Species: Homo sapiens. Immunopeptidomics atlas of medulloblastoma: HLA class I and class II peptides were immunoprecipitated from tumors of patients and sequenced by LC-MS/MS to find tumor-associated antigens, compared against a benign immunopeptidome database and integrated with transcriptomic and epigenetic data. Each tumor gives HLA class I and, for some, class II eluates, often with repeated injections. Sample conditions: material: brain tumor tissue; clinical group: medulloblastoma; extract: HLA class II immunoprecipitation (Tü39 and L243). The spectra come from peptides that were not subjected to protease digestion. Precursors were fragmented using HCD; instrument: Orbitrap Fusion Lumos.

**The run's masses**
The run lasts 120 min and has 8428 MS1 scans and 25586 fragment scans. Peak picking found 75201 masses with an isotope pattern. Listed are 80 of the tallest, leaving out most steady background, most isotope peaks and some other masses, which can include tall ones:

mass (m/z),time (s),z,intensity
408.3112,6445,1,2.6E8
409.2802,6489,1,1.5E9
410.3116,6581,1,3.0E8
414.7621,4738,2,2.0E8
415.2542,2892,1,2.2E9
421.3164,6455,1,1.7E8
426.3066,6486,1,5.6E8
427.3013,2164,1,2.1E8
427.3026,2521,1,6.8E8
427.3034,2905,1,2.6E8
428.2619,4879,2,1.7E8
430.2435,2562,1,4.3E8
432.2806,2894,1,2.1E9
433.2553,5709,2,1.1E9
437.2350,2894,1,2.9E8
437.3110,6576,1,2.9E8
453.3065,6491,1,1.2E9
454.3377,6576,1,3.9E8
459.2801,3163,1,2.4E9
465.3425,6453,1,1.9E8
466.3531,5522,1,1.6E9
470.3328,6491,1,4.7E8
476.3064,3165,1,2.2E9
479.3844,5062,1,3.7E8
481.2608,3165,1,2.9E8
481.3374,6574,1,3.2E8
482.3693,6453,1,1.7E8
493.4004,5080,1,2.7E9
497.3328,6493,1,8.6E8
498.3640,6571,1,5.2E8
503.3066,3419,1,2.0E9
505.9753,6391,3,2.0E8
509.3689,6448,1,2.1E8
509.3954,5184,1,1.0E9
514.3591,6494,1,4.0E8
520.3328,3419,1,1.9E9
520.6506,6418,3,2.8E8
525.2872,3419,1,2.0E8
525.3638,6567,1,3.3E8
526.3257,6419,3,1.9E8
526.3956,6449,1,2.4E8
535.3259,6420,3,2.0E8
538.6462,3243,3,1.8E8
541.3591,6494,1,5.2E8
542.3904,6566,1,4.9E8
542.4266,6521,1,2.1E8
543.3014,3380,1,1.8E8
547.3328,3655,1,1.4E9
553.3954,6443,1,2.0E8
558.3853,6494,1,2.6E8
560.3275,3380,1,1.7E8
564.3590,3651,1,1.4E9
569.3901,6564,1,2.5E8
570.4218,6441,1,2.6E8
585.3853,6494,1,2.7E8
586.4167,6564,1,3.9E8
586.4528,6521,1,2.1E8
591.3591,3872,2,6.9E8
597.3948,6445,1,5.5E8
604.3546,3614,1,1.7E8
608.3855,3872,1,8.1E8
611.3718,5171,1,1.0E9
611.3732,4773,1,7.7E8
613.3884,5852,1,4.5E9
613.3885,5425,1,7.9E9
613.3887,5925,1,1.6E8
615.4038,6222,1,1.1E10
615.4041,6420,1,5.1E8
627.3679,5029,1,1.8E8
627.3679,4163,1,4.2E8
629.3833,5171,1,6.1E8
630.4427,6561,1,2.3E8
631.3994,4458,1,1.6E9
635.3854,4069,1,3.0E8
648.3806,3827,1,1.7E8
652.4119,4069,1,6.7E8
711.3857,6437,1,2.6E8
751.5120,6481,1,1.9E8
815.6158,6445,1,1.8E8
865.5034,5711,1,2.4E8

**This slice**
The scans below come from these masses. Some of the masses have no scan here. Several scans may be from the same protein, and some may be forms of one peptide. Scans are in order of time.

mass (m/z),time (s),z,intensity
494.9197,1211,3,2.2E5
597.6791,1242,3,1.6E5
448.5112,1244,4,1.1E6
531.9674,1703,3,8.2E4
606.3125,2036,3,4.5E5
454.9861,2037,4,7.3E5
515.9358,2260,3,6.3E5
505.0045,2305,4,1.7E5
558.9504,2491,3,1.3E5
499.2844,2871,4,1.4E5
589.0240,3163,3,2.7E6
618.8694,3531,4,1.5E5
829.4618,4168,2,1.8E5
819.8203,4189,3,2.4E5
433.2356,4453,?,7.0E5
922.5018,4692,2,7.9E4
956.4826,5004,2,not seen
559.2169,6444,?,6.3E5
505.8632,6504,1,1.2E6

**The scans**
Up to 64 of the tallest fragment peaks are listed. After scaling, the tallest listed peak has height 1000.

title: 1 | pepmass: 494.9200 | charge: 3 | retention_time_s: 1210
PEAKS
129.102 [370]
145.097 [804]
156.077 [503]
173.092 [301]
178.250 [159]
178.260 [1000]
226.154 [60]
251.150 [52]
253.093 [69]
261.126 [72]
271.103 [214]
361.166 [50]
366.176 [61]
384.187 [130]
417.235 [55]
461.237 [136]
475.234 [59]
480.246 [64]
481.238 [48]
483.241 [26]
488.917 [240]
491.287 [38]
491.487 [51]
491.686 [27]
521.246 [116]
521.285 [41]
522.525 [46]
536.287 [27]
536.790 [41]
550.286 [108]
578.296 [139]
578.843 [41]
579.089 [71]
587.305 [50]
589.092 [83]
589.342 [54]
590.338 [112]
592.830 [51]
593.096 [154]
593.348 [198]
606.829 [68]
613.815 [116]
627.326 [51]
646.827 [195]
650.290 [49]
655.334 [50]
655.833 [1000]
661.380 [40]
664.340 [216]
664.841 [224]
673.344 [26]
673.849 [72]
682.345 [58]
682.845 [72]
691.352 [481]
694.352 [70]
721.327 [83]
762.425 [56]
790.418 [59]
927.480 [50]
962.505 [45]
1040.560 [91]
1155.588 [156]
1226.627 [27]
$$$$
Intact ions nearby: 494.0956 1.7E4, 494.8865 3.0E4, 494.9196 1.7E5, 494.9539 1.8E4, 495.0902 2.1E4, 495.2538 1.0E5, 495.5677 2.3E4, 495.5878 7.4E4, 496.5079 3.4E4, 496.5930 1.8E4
Leading candidate: TAGFRTKAEHLDH
Chance of being right: 0.99
Marked peaks: y1 at 156.077; y2 at 271.103; y3 at 384.187; y4 at 521.246; y4 2+ at 261.126; y5 at 650.290; y6 at 721.327; y6 2+ at 361.166; y10 2+ at 627.326; y11 2+ at 655.833; y12 2+ at 691.352; y12 3+ at 461.237; b2 at 173.092; b7 at 762.425; b8 2+ at 417.235; b9 at 962.505; b10 2+ at 550.286; b11 2+ at 606.829; b12 2+ at 664.340; y2-H2O at 253.093; y3-H2O at 366.176; y11-H2O 2+ at 646.827; y12-H2O 2+ at 682.345; y12-NH3 2+ at 682.845; b12-H2O 2+ at 655.334; a2 at 145.097; precursor-H2O 3+ at 488.917; int. HL at 251.150; b12 2+ isotope at 664.841

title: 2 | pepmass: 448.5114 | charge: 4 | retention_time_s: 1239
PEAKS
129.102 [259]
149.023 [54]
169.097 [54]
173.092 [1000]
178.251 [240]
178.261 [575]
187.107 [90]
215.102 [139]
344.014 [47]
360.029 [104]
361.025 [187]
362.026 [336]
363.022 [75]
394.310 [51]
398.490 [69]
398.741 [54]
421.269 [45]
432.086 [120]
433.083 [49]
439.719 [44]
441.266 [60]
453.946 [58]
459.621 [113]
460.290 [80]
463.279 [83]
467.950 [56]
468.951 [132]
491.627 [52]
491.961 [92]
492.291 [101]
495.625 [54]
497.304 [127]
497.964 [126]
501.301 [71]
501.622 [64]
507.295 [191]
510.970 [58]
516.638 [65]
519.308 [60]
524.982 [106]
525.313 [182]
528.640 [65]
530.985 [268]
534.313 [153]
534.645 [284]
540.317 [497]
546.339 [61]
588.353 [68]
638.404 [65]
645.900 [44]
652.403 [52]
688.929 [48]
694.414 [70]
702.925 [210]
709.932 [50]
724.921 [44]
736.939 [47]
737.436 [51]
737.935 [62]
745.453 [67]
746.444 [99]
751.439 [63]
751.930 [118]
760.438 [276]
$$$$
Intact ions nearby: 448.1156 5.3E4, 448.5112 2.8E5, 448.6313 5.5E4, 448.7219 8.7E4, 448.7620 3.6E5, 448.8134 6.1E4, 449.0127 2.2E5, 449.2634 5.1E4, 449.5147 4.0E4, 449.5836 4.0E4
Leading candidate: VDTKLKRLHKAQEAPG
Chance of being right: 0.90
Marked peaks: y2 at 173.092; b2 at 215.102; b7 2+ at 421.269; b9 2+ at 546.339; b11 2+ at 645.900; b12 2+ at 709.932; b13 3+ at 516.638; b14 3+ at 540.317; a2 at 187.107

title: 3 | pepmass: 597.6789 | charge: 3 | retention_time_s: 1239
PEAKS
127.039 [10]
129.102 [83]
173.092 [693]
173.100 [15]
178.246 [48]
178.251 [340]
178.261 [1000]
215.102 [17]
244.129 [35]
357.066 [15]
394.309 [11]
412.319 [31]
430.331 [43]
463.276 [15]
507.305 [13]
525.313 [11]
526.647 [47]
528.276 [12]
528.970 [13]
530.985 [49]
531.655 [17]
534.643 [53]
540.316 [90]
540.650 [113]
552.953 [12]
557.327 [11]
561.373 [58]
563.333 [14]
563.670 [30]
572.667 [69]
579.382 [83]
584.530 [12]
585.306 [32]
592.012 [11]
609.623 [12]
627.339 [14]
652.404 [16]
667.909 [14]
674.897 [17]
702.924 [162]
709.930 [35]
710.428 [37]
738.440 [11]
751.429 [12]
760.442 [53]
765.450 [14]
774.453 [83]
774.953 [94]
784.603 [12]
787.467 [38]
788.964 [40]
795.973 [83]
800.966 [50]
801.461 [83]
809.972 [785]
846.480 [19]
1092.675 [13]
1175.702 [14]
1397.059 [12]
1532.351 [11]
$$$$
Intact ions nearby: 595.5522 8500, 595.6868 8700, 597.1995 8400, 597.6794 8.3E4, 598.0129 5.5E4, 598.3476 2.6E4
The same neutral mass as scan 2, in a different charge state and at about the same time. Shared peaks include that scan's b2, b12 2+ and y2.
Leading candidate: VDTKLKRLHKAQEAPG
Chance of being right: 0.90
Marked peaks: y2 at 173.092; y3 at 244.129; y13 2+ at 738.440; y14 2+ at 788.964; y15 2+ at 846.480; b2 at 215.102; b5 at 557.327; b12 2+ at 709.930; b13 2+ at 774.453; b14 2+ at 809.972; b13-H2O 2+ at 765.450; b14-H2O 2+ at 800.966; b14-NH3 2+ at 801.461; b12 2+ isotope at 710.428; b13 2+ isotope at 774.953

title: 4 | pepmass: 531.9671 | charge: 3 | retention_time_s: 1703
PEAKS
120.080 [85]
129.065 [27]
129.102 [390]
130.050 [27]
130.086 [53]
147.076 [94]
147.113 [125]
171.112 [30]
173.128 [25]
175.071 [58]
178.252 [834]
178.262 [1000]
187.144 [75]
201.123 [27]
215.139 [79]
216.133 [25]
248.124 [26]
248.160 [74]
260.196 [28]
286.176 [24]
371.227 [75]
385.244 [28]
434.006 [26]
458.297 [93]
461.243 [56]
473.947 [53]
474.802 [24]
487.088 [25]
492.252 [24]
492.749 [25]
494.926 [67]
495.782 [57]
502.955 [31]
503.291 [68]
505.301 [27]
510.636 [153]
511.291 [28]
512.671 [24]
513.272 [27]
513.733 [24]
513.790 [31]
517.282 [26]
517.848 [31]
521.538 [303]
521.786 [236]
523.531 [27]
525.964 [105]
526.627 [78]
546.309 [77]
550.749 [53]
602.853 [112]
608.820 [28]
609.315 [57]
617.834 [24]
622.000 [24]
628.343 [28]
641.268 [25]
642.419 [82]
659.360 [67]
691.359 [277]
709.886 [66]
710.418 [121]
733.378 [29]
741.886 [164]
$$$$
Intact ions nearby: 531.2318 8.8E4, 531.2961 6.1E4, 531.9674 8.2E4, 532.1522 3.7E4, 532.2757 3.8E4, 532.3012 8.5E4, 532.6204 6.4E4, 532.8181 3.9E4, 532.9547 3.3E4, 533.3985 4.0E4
Leading candidate: SSSKLSM(ox)SKALPLTK
Chance of being right: 0.99
Marked peaks: y1 at 147.113; y2 at 248.160; y4 at 458.297; y6 at 642.419; y10 2+ at 546.309; y11 2+ at 602.853; y13 2+ at 710.418; y13 3+ at 473.947; y14 3+ at 502.955; b2 at 175.071; y1-H2O at 129.102; y1-NH3 at 130.086; b12-NH3 2+ at 608.820; a2 at 147.076; precursor-CH4SO 3+ at 510.636; precursor-H2O 3+ at 525.964

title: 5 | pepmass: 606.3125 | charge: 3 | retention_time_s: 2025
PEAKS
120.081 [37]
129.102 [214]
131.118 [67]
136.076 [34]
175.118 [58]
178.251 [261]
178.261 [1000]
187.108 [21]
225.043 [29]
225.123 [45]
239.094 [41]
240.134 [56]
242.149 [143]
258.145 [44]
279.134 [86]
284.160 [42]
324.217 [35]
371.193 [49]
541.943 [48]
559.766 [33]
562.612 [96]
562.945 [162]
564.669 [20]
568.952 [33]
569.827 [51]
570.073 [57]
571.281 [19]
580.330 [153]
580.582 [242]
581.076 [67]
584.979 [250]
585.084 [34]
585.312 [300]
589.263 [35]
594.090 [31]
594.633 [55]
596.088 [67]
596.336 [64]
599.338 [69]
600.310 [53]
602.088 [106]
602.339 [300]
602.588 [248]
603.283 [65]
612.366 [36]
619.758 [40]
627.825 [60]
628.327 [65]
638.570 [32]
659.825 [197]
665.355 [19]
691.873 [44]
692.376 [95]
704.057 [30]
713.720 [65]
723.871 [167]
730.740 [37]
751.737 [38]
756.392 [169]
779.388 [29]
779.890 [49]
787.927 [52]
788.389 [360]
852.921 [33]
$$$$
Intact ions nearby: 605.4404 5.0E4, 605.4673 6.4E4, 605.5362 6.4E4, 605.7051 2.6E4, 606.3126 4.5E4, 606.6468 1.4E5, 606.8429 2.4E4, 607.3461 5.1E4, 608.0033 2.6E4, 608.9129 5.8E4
Leading candidate: LQEKLSPLGEEM(ox)RDR
Chance of being right: 0.90
Marked peaks: y1 at 175.118; y9 2+ at 559.766; y10 2+ at 603.283; y11 2+ at 659.825; y12 2+ at 723.871; y13 2+ at 788.389; b2 at 242.149; b3 at 371.193; b5 at 612.366; y10-CH4SO 2+ at 571.281; y11-CH4SO 2+ at 627.825; y12-CH4SO 2+ at 691.873; y13-CH4SO 2+ at 756.392; y13-H2O 2+ at 779.388; b2-NH3 at 225.123; precursor-CH4SO 3+ at 584.979; precursor-H2O 3+ at 600.310; precursor-CH4SO 3+ isotope at 585.312; y11-CH4SO 2+ isotope at 628.327; y13-H2O 2+ isotope at 779.890

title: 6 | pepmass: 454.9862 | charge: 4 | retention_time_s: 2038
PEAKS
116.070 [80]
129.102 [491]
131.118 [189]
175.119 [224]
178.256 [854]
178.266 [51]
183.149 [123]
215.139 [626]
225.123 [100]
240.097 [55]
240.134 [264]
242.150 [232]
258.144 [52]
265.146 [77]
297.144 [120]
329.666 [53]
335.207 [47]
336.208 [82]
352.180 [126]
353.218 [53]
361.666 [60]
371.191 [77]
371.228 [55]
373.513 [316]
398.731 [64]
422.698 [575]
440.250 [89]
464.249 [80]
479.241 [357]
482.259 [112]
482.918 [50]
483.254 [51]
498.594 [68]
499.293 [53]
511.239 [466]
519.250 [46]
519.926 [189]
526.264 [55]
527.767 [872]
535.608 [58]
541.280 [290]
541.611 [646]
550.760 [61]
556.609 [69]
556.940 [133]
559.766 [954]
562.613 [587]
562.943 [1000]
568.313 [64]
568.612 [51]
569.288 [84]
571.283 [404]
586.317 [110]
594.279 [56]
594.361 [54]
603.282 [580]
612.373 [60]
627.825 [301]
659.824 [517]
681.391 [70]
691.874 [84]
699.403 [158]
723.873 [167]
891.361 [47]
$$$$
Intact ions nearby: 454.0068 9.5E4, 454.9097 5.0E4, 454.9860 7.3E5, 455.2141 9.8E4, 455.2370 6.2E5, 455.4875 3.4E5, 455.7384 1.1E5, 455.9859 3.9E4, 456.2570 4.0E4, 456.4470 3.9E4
Same neutral mass as scan 5, at another charge and at about the same time. Shared peaks include that scan's b2, b3, b5, y1, y9 2+, y10 2+, y11 2+ and y12 2+.
Leading candidate: LQEKLSPLGEEM(ox)RDR
Chance of being right: 0.99
Marked peaks: y1 at 175.119; y4 2+ at 297.144; y5 2+ at 361.666; y8 2+ at 511.239; y9 2+ at 559.766; y9 3+ at 373.513; y10 2+ at 603.282; y11 2+ at 659.824; y12 2+ at 723.873; y12 3+ at 482.918; y14 3+ at 568.612; b2 at 242.150; b3 at 371.191; b5 at 612.373; b6 at 699.403; b7 2+ at 398.731; y4-CH4SO 2+ at 265.146; y5-CH4SO 2+ at 329.666; y7-NH3 at 891.361; y8-CH4SO 2+ at 479.241; y9-CH4SO 2+ at 527.767; y9-H2O 2+ at 550.760; y10-CH4SO 2+ at 571.283; y10-H2O 2+ at 594.279; y11-CH4SO 2+ at 627.825; y12-CH4SO 2+ at 691.874; b2-NH3 at 225.123; b4-NH3 at 482.259; b5-H2O at 594.361; b6-H2O at 681.391; int. EKL-H2O at 353.218; int. EKL at 371.228; y12 3+ isotope at 483.254

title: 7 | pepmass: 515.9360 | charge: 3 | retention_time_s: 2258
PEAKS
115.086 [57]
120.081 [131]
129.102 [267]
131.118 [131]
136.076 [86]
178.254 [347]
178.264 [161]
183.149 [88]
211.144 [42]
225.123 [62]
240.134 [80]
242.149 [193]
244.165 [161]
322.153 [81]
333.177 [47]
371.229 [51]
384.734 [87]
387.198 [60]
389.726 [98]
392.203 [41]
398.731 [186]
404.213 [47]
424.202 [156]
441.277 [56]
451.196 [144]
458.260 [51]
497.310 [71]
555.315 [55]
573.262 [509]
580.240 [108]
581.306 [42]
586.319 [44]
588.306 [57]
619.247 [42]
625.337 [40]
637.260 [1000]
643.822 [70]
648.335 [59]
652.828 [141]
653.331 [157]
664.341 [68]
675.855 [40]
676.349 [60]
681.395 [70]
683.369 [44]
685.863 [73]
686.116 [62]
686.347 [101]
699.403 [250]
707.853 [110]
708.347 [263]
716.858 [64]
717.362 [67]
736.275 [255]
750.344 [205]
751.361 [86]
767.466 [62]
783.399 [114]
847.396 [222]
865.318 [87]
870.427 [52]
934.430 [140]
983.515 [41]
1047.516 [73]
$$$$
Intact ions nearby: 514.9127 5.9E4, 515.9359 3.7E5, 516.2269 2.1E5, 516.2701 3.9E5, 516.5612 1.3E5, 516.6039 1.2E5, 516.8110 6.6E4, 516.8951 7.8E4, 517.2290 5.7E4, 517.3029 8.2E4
Compared with scan 5, this peptide measures about 271.13 Da lighter. Shared peaks include scan 5's b2. Shifted by that mass, divided by the ion's charge: that scan's y9 2+ to 424.202 (y7 2+ here), y12 2+ to 588.306 (y10 2+ here), y13 2+ to 652.828 (y11 2+ here).
Leading candidate: LQEKLSPLGEEM(ox)R
Chance of being right: 0.99
Marked peaks: y2 at 322.153; y3 at 451.196; y4 at 580.240; y5 at 637.260; y6 at 750.344; y7 at 847.396; y7 2+ at 424.202; y8 at 934.430; y9 at 1047.516; y10 2+ at 588.306; y11 2+ at 652.828; y12 2+ at 716.858; b2 at 242.149; b6 at 699.403; b7 2+ at 398.731; b12 2+ at 686.347; y3-CH4SO at 387.198; y5-CH4SO at 573.262; y5-H2O at 619.247; y7-CH4SO at 783.399; y7-CH4SO 2+ at 392.203; y8-CH4SO at 870.427; y9-CH4SO at 983.515; y11-H2O 2+ at 643.822; y12-H2O 2+ at 707.853; y12-NH3 2+ at 708.347; b2-NH3 at 225.123; b6-H2O at 681.395; b7-H2O 2+ at 389.726; int. PL-CO at 183.149; int. PL at 211.144; int. EKL at 371.229; int. EKLS at 458.260; y11 2+ isotope at 653.331; y12 2+ isotope at 717.362

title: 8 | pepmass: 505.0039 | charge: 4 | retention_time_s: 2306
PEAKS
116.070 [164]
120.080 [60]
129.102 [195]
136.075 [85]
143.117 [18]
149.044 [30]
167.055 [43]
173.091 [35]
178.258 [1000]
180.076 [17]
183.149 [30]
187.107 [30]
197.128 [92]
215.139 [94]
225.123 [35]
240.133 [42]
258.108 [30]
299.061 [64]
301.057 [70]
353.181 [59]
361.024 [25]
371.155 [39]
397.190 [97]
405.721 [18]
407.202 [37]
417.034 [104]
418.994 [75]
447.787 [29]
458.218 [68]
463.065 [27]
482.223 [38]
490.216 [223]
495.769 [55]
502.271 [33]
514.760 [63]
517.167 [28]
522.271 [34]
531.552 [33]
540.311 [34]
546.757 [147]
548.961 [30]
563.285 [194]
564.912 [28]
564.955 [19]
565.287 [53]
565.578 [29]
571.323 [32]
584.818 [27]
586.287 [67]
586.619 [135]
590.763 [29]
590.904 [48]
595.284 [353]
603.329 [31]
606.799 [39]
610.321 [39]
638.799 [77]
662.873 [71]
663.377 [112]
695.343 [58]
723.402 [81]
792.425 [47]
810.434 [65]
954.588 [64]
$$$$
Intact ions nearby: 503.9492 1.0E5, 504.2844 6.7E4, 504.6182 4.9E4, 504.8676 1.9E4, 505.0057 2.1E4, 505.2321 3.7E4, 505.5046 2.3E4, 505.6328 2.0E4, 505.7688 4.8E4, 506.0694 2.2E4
Leading candidate: ELQEKLSPLGEEM(ox)RDRA
Chance of being right: 0.90
Marked peaks: y8 2+ at 490.216; y9 2+ at 546.757; y10 2+ at 595.284; y11 2+ at 638.799; y12 2+ at 695.343; y8-CH4SO 2+ at 458.218; y9-CH4SO 2+ at 514.760; y10-CH4SO 2+ at 563.285; y11-CH4SO 2+ at 606.799; b2-H2O at 225.123; b3-H2O at 353.181; b4-H2O at 482.223; b5-H2O at 610.321; b6-H2O at 723.402; b7-H2O at 810.434; b7-H2O 2+ at 405.721; a2 at 215.139

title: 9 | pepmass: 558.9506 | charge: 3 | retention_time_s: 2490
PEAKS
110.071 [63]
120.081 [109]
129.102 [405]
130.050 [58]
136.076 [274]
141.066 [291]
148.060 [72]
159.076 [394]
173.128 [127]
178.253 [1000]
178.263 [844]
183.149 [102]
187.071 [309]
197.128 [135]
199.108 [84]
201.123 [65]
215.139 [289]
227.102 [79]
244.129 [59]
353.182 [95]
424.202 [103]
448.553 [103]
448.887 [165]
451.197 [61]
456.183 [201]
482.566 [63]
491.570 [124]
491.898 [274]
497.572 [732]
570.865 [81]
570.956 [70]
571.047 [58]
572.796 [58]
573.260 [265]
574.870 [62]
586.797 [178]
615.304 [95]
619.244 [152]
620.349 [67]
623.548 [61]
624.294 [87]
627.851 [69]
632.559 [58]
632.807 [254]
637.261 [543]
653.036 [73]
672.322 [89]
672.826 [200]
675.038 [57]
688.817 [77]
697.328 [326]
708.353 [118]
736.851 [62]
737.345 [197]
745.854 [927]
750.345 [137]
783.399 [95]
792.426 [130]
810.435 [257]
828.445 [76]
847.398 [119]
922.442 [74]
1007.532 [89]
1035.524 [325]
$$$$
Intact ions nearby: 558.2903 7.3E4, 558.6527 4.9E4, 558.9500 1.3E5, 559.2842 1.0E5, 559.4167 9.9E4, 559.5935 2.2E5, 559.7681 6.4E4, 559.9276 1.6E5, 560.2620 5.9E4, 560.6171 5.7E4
Relative to scan 7, this peptide measures about 129.04 Da heavier. The peaks in common include scan 7's y3, y5, y6, y7 and y7 2+. Shifted by that mass: that scan's b6 to 828.445 (b7 here).
Leading candidate: ELQEKLSPLGEEM(ox)R
Chance of being right: 0.90
Marked peaks: y3 at 451.197; y5 at 637.261; y6 at 750.345; y7 at 847.398; y7 2+ at 424.202; b7 at 828.445; y5-CH4SO at 573.260; y5-H2O at 619.244; y7-CH4SO at 783.399; b3-H2O at 353.182; b7-H2O at 810.435; a2 at 215.139

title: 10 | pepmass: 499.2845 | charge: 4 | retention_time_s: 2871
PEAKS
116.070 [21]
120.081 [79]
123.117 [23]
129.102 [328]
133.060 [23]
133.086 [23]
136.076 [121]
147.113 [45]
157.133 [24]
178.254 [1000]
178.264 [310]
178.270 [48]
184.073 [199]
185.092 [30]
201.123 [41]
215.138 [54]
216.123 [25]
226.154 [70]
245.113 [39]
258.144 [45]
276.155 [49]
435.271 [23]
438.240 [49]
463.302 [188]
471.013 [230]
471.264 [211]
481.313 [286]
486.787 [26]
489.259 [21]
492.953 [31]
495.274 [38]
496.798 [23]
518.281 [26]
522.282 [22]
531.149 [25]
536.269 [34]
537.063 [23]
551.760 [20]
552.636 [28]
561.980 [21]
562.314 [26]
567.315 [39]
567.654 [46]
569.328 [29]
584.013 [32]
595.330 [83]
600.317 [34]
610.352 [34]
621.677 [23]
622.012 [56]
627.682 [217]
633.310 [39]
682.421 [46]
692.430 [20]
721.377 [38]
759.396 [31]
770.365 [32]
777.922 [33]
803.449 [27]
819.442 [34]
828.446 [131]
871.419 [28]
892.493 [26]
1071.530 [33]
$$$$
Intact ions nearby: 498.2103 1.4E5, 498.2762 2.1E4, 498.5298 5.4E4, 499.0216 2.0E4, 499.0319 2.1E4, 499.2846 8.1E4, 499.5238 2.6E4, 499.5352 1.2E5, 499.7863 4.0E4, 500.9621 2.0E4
Leading candidate: IPKTIEIKSITHDIEEK
Chance of being right: 0.99
Marked peaks: y1 at 147.113; y2 at 276.155; y4 at 518.281; y5 at 633.310; y6 at 770.365; y7 at 871.419; y9 at 1071.530; y9 2+ at 536.269; y10 2+ at 600.317; y11 3+ at 438.240; y12 2+ at 721.377; y13 2+ at 777.922; y14 2+ at 828.446; y14 3+ at 552.636; y15 2+ at 892.493; y15 3+ at 595.330; y16 3+ at 627.682; y16 4+ at 471.013; b6 at 682.421; b13 3+ at 492.953; y1-H2O at 129.102; y2-H2O at 258.144; y14-H2O 2+ at 819.442; int. PKTIE at 569.328; y16 4+ isotope at 471.264

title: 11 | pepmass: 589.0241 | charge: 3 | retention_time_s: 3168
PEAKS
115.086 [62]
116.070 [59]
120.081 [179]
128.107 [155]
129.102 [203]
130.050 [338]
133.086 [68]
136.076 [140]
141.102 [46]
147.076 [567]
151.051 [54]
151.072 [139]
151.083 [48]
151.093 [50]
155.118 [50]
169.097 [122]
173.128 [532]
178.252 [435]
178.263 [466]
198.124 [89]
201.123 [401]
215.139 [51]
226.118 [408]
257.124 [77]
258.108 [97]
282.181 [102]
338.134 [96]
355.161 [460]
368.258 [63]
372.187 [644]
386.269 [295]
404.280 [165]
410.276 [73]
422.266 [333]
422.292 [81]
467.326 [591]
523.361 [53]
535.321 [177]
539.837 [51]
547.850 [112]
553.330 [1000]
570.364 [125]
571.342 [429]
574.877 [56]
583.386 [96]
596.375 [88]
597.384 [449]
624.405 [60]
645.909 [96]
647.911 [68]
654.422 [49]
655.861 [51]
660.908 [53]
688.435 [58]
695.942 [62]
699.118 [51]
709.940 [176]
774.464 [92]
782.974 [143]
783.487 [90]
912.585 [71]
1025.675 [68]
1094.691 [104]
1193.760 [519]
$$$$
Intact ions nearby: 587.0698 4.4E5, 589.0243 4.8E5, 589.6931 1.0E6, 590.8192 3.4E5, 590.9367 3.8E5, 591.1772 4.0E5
Leading candidate: VTPALKLTKTIQVPQQ
Chance of being right: 0.90
Marked peaks: y1 at 147.076; y3 at 372.187; y14 2+ at 782.974; b2 at 201.123; b12 2+ at 647.911; y1-NH3 at 130.050; y2-H2O at 257.124; y2-NH3 at 258.108; y3-NH3 at 355.161; y14-NH3 2+ at 774.464; b11-H2O 2+ at 574.877; b13-H2O 2+ at 688.435; a2 at 173.128; int. PAL at 282.181; int. PALK at 410.276; int. PALKL at 523.361; int. PALKLT at 624.405

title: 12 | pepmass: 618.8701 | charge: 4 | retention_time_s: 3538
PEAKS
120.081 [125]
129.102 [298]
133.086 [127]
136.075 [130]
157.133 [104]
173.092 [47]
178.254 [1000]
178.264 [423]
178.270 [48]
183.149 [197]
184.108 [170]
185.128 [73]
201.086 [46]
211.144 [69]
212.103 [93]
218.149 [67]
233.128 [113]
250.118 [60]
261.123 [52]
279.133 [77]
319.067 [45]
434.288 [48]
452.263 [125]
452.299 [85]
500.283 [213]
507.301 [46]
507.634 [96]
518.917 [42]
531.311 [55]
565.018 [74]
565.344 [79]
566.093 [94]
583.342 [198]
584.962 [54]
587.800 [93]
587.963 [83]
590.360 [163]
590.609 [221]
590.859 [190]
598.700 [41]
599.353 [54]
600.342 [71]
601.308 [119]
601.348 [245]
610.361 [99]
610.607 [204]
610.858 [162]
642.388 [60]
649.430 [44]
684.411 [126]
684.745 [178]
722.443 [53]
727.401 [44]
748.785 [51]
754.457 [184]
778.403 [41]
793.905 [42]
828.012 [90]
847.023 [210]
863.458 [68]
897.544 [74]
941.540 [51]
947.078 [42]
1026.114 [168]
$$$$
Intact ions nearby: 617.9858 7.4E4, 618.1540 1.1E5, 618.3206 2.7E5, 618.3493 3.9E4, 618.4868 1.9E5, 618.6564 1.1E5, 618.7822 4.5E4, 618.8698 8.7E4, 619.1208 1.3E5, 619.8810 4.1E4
Leading candidate: NPPIGTVTPALKLTKTIQVPQQK
Chance of being right: 0.90
Marked peaks: y4 at 500.283; y5 at 599.353; y8 at 941.540; y11 2+ at 642.388; y15 2+ at 847.023; y15 3+ at 565.018; y16 2+ at 897.544; y16 3+ at 598.700; y17 2+ at 947.078; y19 2+ at 1026.114; y19 3+ at 684.411; y21 3+ at 754.457; y21 4+ at 566.093; y22 4+ at 590.360; b2 at 212.103; y1-H2O at 129.102; a2 at 184.108; y22 4+ isotope at 590.609; y22 4+ 2nd isotope at 590.859; y19 3+ isotope at 684.745

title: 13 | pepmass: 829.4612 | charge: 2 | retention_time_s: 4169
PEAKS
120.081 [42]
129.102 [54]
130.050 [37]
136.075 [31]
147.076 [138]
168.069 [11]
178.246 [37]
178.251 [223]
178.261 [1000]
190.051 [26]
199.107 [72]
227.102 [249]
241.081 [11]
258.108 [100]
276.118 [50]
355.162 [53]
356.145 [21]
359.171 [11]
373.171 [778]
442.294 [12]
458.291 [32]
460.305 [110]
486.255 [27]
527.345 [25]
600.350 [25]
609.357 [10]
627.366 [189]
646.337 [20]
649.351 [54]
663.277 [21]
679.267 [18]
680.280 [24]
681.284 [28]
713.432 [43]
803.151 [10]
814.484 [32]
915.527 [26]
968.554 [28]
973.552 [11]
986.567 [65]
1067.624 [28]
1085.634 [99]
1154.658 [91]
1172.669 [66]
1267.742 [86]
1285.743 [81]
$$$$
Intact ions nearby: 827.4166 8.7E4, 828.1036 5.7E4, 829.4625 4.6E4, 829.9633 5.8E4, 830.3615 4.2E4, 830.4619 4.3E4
Leading candidate: LKTWALTTAVSIPEQ
Chance of being right: 0.99
Marked peaks: y1 at 147.076; y2 at 276.118; y3 at 373.171; y4 at 486.255; b5 at 600.350; b6 at 713.432; b7 at 814.484; b8 at 915.527; b9 at 986.567; b10 at 1085.634; b11 at 1172.669; b12 at 1285.743; y1-NH3 at 130.050; y2-H2O at 258.108; y3-H2O at 355.162; y3-NH3 at 356.145; b9-H2O at 968.554; b10-H2O at 1067.624; b11-H2O at 1154.658; b12-H2O at 1267.742; int. PE-CO at 199.107; int. PE at 227.102; int. TWA at 359.171

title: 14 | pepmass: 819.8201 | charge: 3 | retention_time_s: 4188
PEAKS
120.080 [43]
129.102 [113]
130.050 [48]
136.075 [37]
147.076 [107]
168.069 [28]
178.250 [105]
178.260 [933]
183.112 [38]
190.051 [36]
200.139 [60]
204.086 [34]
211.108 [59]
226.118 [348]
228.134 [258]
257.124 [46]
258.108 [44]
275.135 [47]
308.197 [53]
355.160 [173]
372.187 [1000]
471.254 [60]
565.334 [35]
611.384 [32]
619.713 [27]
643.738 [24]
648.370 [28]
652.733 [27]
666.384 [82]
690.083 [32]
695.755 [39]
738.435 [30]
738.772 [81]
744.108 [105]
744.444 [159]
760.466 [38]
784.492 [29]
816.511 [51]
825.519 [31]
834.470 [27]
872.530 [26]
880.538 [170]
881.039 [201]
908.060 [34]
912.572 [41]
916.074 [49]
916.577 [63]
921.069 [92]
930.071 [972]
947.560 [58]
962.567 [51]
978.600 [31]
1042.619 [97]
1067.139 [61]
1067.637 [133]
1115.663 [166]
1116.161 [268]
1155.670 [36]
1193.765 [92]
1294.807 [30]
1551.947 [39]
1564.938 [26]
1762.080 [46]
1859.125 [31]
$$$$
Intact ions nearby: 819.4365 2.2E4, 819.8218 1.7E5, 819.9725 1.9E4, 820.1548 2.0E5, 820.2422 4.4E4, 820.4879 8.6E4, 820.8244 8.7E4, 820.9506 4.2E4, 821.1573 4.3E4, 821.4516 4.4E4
Leading candidate: INPPIGTVTPALKLTKTIQVPQQ
Chance of being right: 0.90
Marked peaks: y1 at 147.076; y2 at 275.135; y3 at 372.187; y4 at 471.254; y10 at 1155.670; y14 at 1564.938; y20 2+ at 1067.139; y21 2+ at 1115.663; y21 3+ at 744.108; b2 at 228.134; b18 at 1859.125; b18 2+ at 930.071; y1-NH3 at 130.050; y2-H2O at 257.124; y2-NH3 at 258.108; y3-NH3 at 355.160; b2-NH3 at 211.108; b18-H2O 2+ at 921.069; a2 at 200.139; int. PQ at 226.118; int. PPI at 308.197; int. PPIGTV at 565.334; y21 3+ isotope at 744.444; y20 2+ isotope at 1067.637; y21 2+ isotope at 1116.161

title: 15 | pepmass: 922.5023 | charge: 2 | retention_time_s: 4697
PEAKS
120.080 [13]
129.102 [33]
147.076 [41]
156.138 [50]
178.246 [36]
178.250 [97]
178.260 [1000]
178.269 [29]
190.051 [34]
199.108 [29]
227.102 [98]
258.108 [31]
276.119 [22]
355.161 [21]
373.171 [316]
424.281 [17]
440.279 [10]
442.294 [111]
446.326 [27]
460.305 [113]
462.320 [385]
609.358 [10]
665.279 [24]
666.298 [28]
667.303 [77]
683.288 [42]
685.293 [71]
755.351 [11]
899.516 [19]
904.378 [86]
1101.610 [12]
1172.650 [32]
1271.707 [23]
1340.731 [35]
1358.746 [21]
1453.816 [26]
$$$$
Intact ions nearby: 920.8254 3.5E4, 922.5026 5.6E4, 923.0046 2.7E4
Relative to scan 13, this peptide measures about 186.08 Da heavier. Recurring here: that scan's y1, y2 and y3. Shifted by that mass: that scan's b6 to 899.516 (b7 here), b8 to 1101.610 (b9 here), b9 to 1172.650 (b10 here), b10 to 1271.707 (b11 here), b11 to 1358.746 (b12 here).
Leading candidate: WLKTWALTTAVSIPEQ
Chance of being right: 0.99
Marked peaks: y1 at 147.076; y2 at 276.119; y3 at 373.171; b7 at 899.516; b9 at 1101.610; b10 at 1172.650; b11 at 1271.707; b12 at 1358.746; y2-H2O at 258.108; y3-H2O at 355.161; b12-H2O at 1340.731; b13-H2O at 1453.816

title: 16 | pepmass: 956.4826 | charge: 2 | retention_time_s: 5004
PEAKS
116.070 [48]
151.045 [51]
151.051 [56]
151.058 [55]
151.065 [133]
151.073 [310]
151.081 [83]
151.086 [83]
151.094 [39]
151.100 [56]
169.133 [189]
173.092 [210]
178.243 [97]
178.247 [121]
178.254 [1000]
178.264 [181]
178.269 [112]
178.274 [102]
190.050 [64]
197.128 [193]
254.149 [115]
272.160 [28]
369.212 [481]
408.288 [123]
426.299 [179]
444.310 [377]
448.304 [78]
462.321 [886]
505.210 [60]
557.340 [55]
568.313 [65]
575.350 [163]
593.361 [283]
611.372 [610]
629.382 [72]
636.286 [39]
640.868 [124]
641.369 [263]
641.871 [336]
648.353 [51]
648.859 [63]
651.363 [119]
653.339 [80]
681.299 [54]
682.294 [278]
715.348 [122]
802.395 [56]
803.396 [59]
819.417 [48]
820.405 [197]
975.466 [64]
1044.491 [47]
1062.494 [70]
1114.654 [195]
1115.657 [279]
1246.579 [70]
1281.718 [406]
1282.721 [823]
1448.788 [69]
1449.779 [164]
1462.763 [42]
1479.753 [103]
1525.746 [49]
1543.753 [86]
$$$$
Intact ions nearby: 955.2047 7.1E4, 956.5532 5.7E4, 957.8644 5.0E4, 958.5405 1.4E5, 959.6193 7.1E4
Leading candidate: M(ox)PPYPLPYSPSPSLPVGP
Chance of being right: 0.90
Marked peaks: y1 at 116.070; y2 at 173.092; y3 at 272.160; y4 at 369.212; b4 at 505.210; b6 at 715.348; b8 at 975.466; b9 at 1062.494; b11 at 1246.579; b14 at 1543.753; y3-H2O at 254.149; b9-H2O at 1044.491; b14-CH4SO at 1479.753; b14-H2O at 1525.746

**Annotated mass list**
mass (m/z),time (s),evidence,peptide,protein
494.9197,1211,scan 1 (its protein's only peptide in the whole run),TAGFRTKAEHLDH,PGM3 (rests on one peptide)
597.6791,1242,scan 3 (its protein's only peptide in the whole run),VDTKLKRLHKAQEAPG,MMRN2 (rests on one peptide)
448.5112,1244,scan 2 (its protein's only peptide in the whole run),VDTKLKRLHKAQEAPG,MMRN2 (rests on one peptide)
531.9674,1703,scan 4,SSSKLSM(ox)SKALPLTK,POLDIP3
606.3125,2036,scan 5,LQEKLSPLGEEM(ox)RDR,APOA1
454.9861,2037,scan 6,LQEKLSPLGEEM(ox)RDR,APOA1
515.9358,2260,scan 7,LQEKLSPLGEEM(ox)R,APOA1
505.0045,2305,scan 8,ELQEKLSPLGEEM(ox)RDRA,APOA1
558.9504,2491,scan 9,ELQEKLSPLGEEM(ox)R,APOA1
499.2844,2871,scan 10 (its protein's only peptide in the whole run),IPKTIEIKSITHDIEEK,SEPTIN9 (rests on one peptide)
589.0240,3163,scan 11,VTPALKLTKTIQVPQQ,POLDIP3
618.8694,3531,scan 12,NPPIGTVTPALKLTKTIQVPQQK,POLDIP3
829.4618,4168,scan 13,LKTWALTTAVSIPEQ,ISLR
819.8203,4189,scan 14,INPPIGTVTPALKLTKTIQVPQQ,POLDIP3
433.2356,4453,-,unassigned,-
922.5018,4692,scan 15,WLKTWALTTAVSIPEQ,ISLR
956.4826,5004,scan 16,M(ox)PPYPLPYSPSPSLPVGP,VPS37C
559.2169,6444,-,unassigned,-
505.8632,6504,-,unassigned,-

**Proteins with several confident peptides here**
- Scans 4, 11, 12 and 14: 4 peptides of Polymerase delta-interacting protein 3 (POLDIP3, Q9BY77). These scans cover residues 132-155 and 215-229 of its 421 residues.
- Scans 5, 6, 7, 8 and 9: 4 peptides of Apolipoprotein A-I (APOA1, P02647). These scans cover residues 160-176 of its 267 residues.
- Scans 13 and 15: 2 peptides of Immunoglobulin superfamily containing leucine-rich repeat protein (ISLR, O14498). These scans cover residues 190-205 of its 428 residues.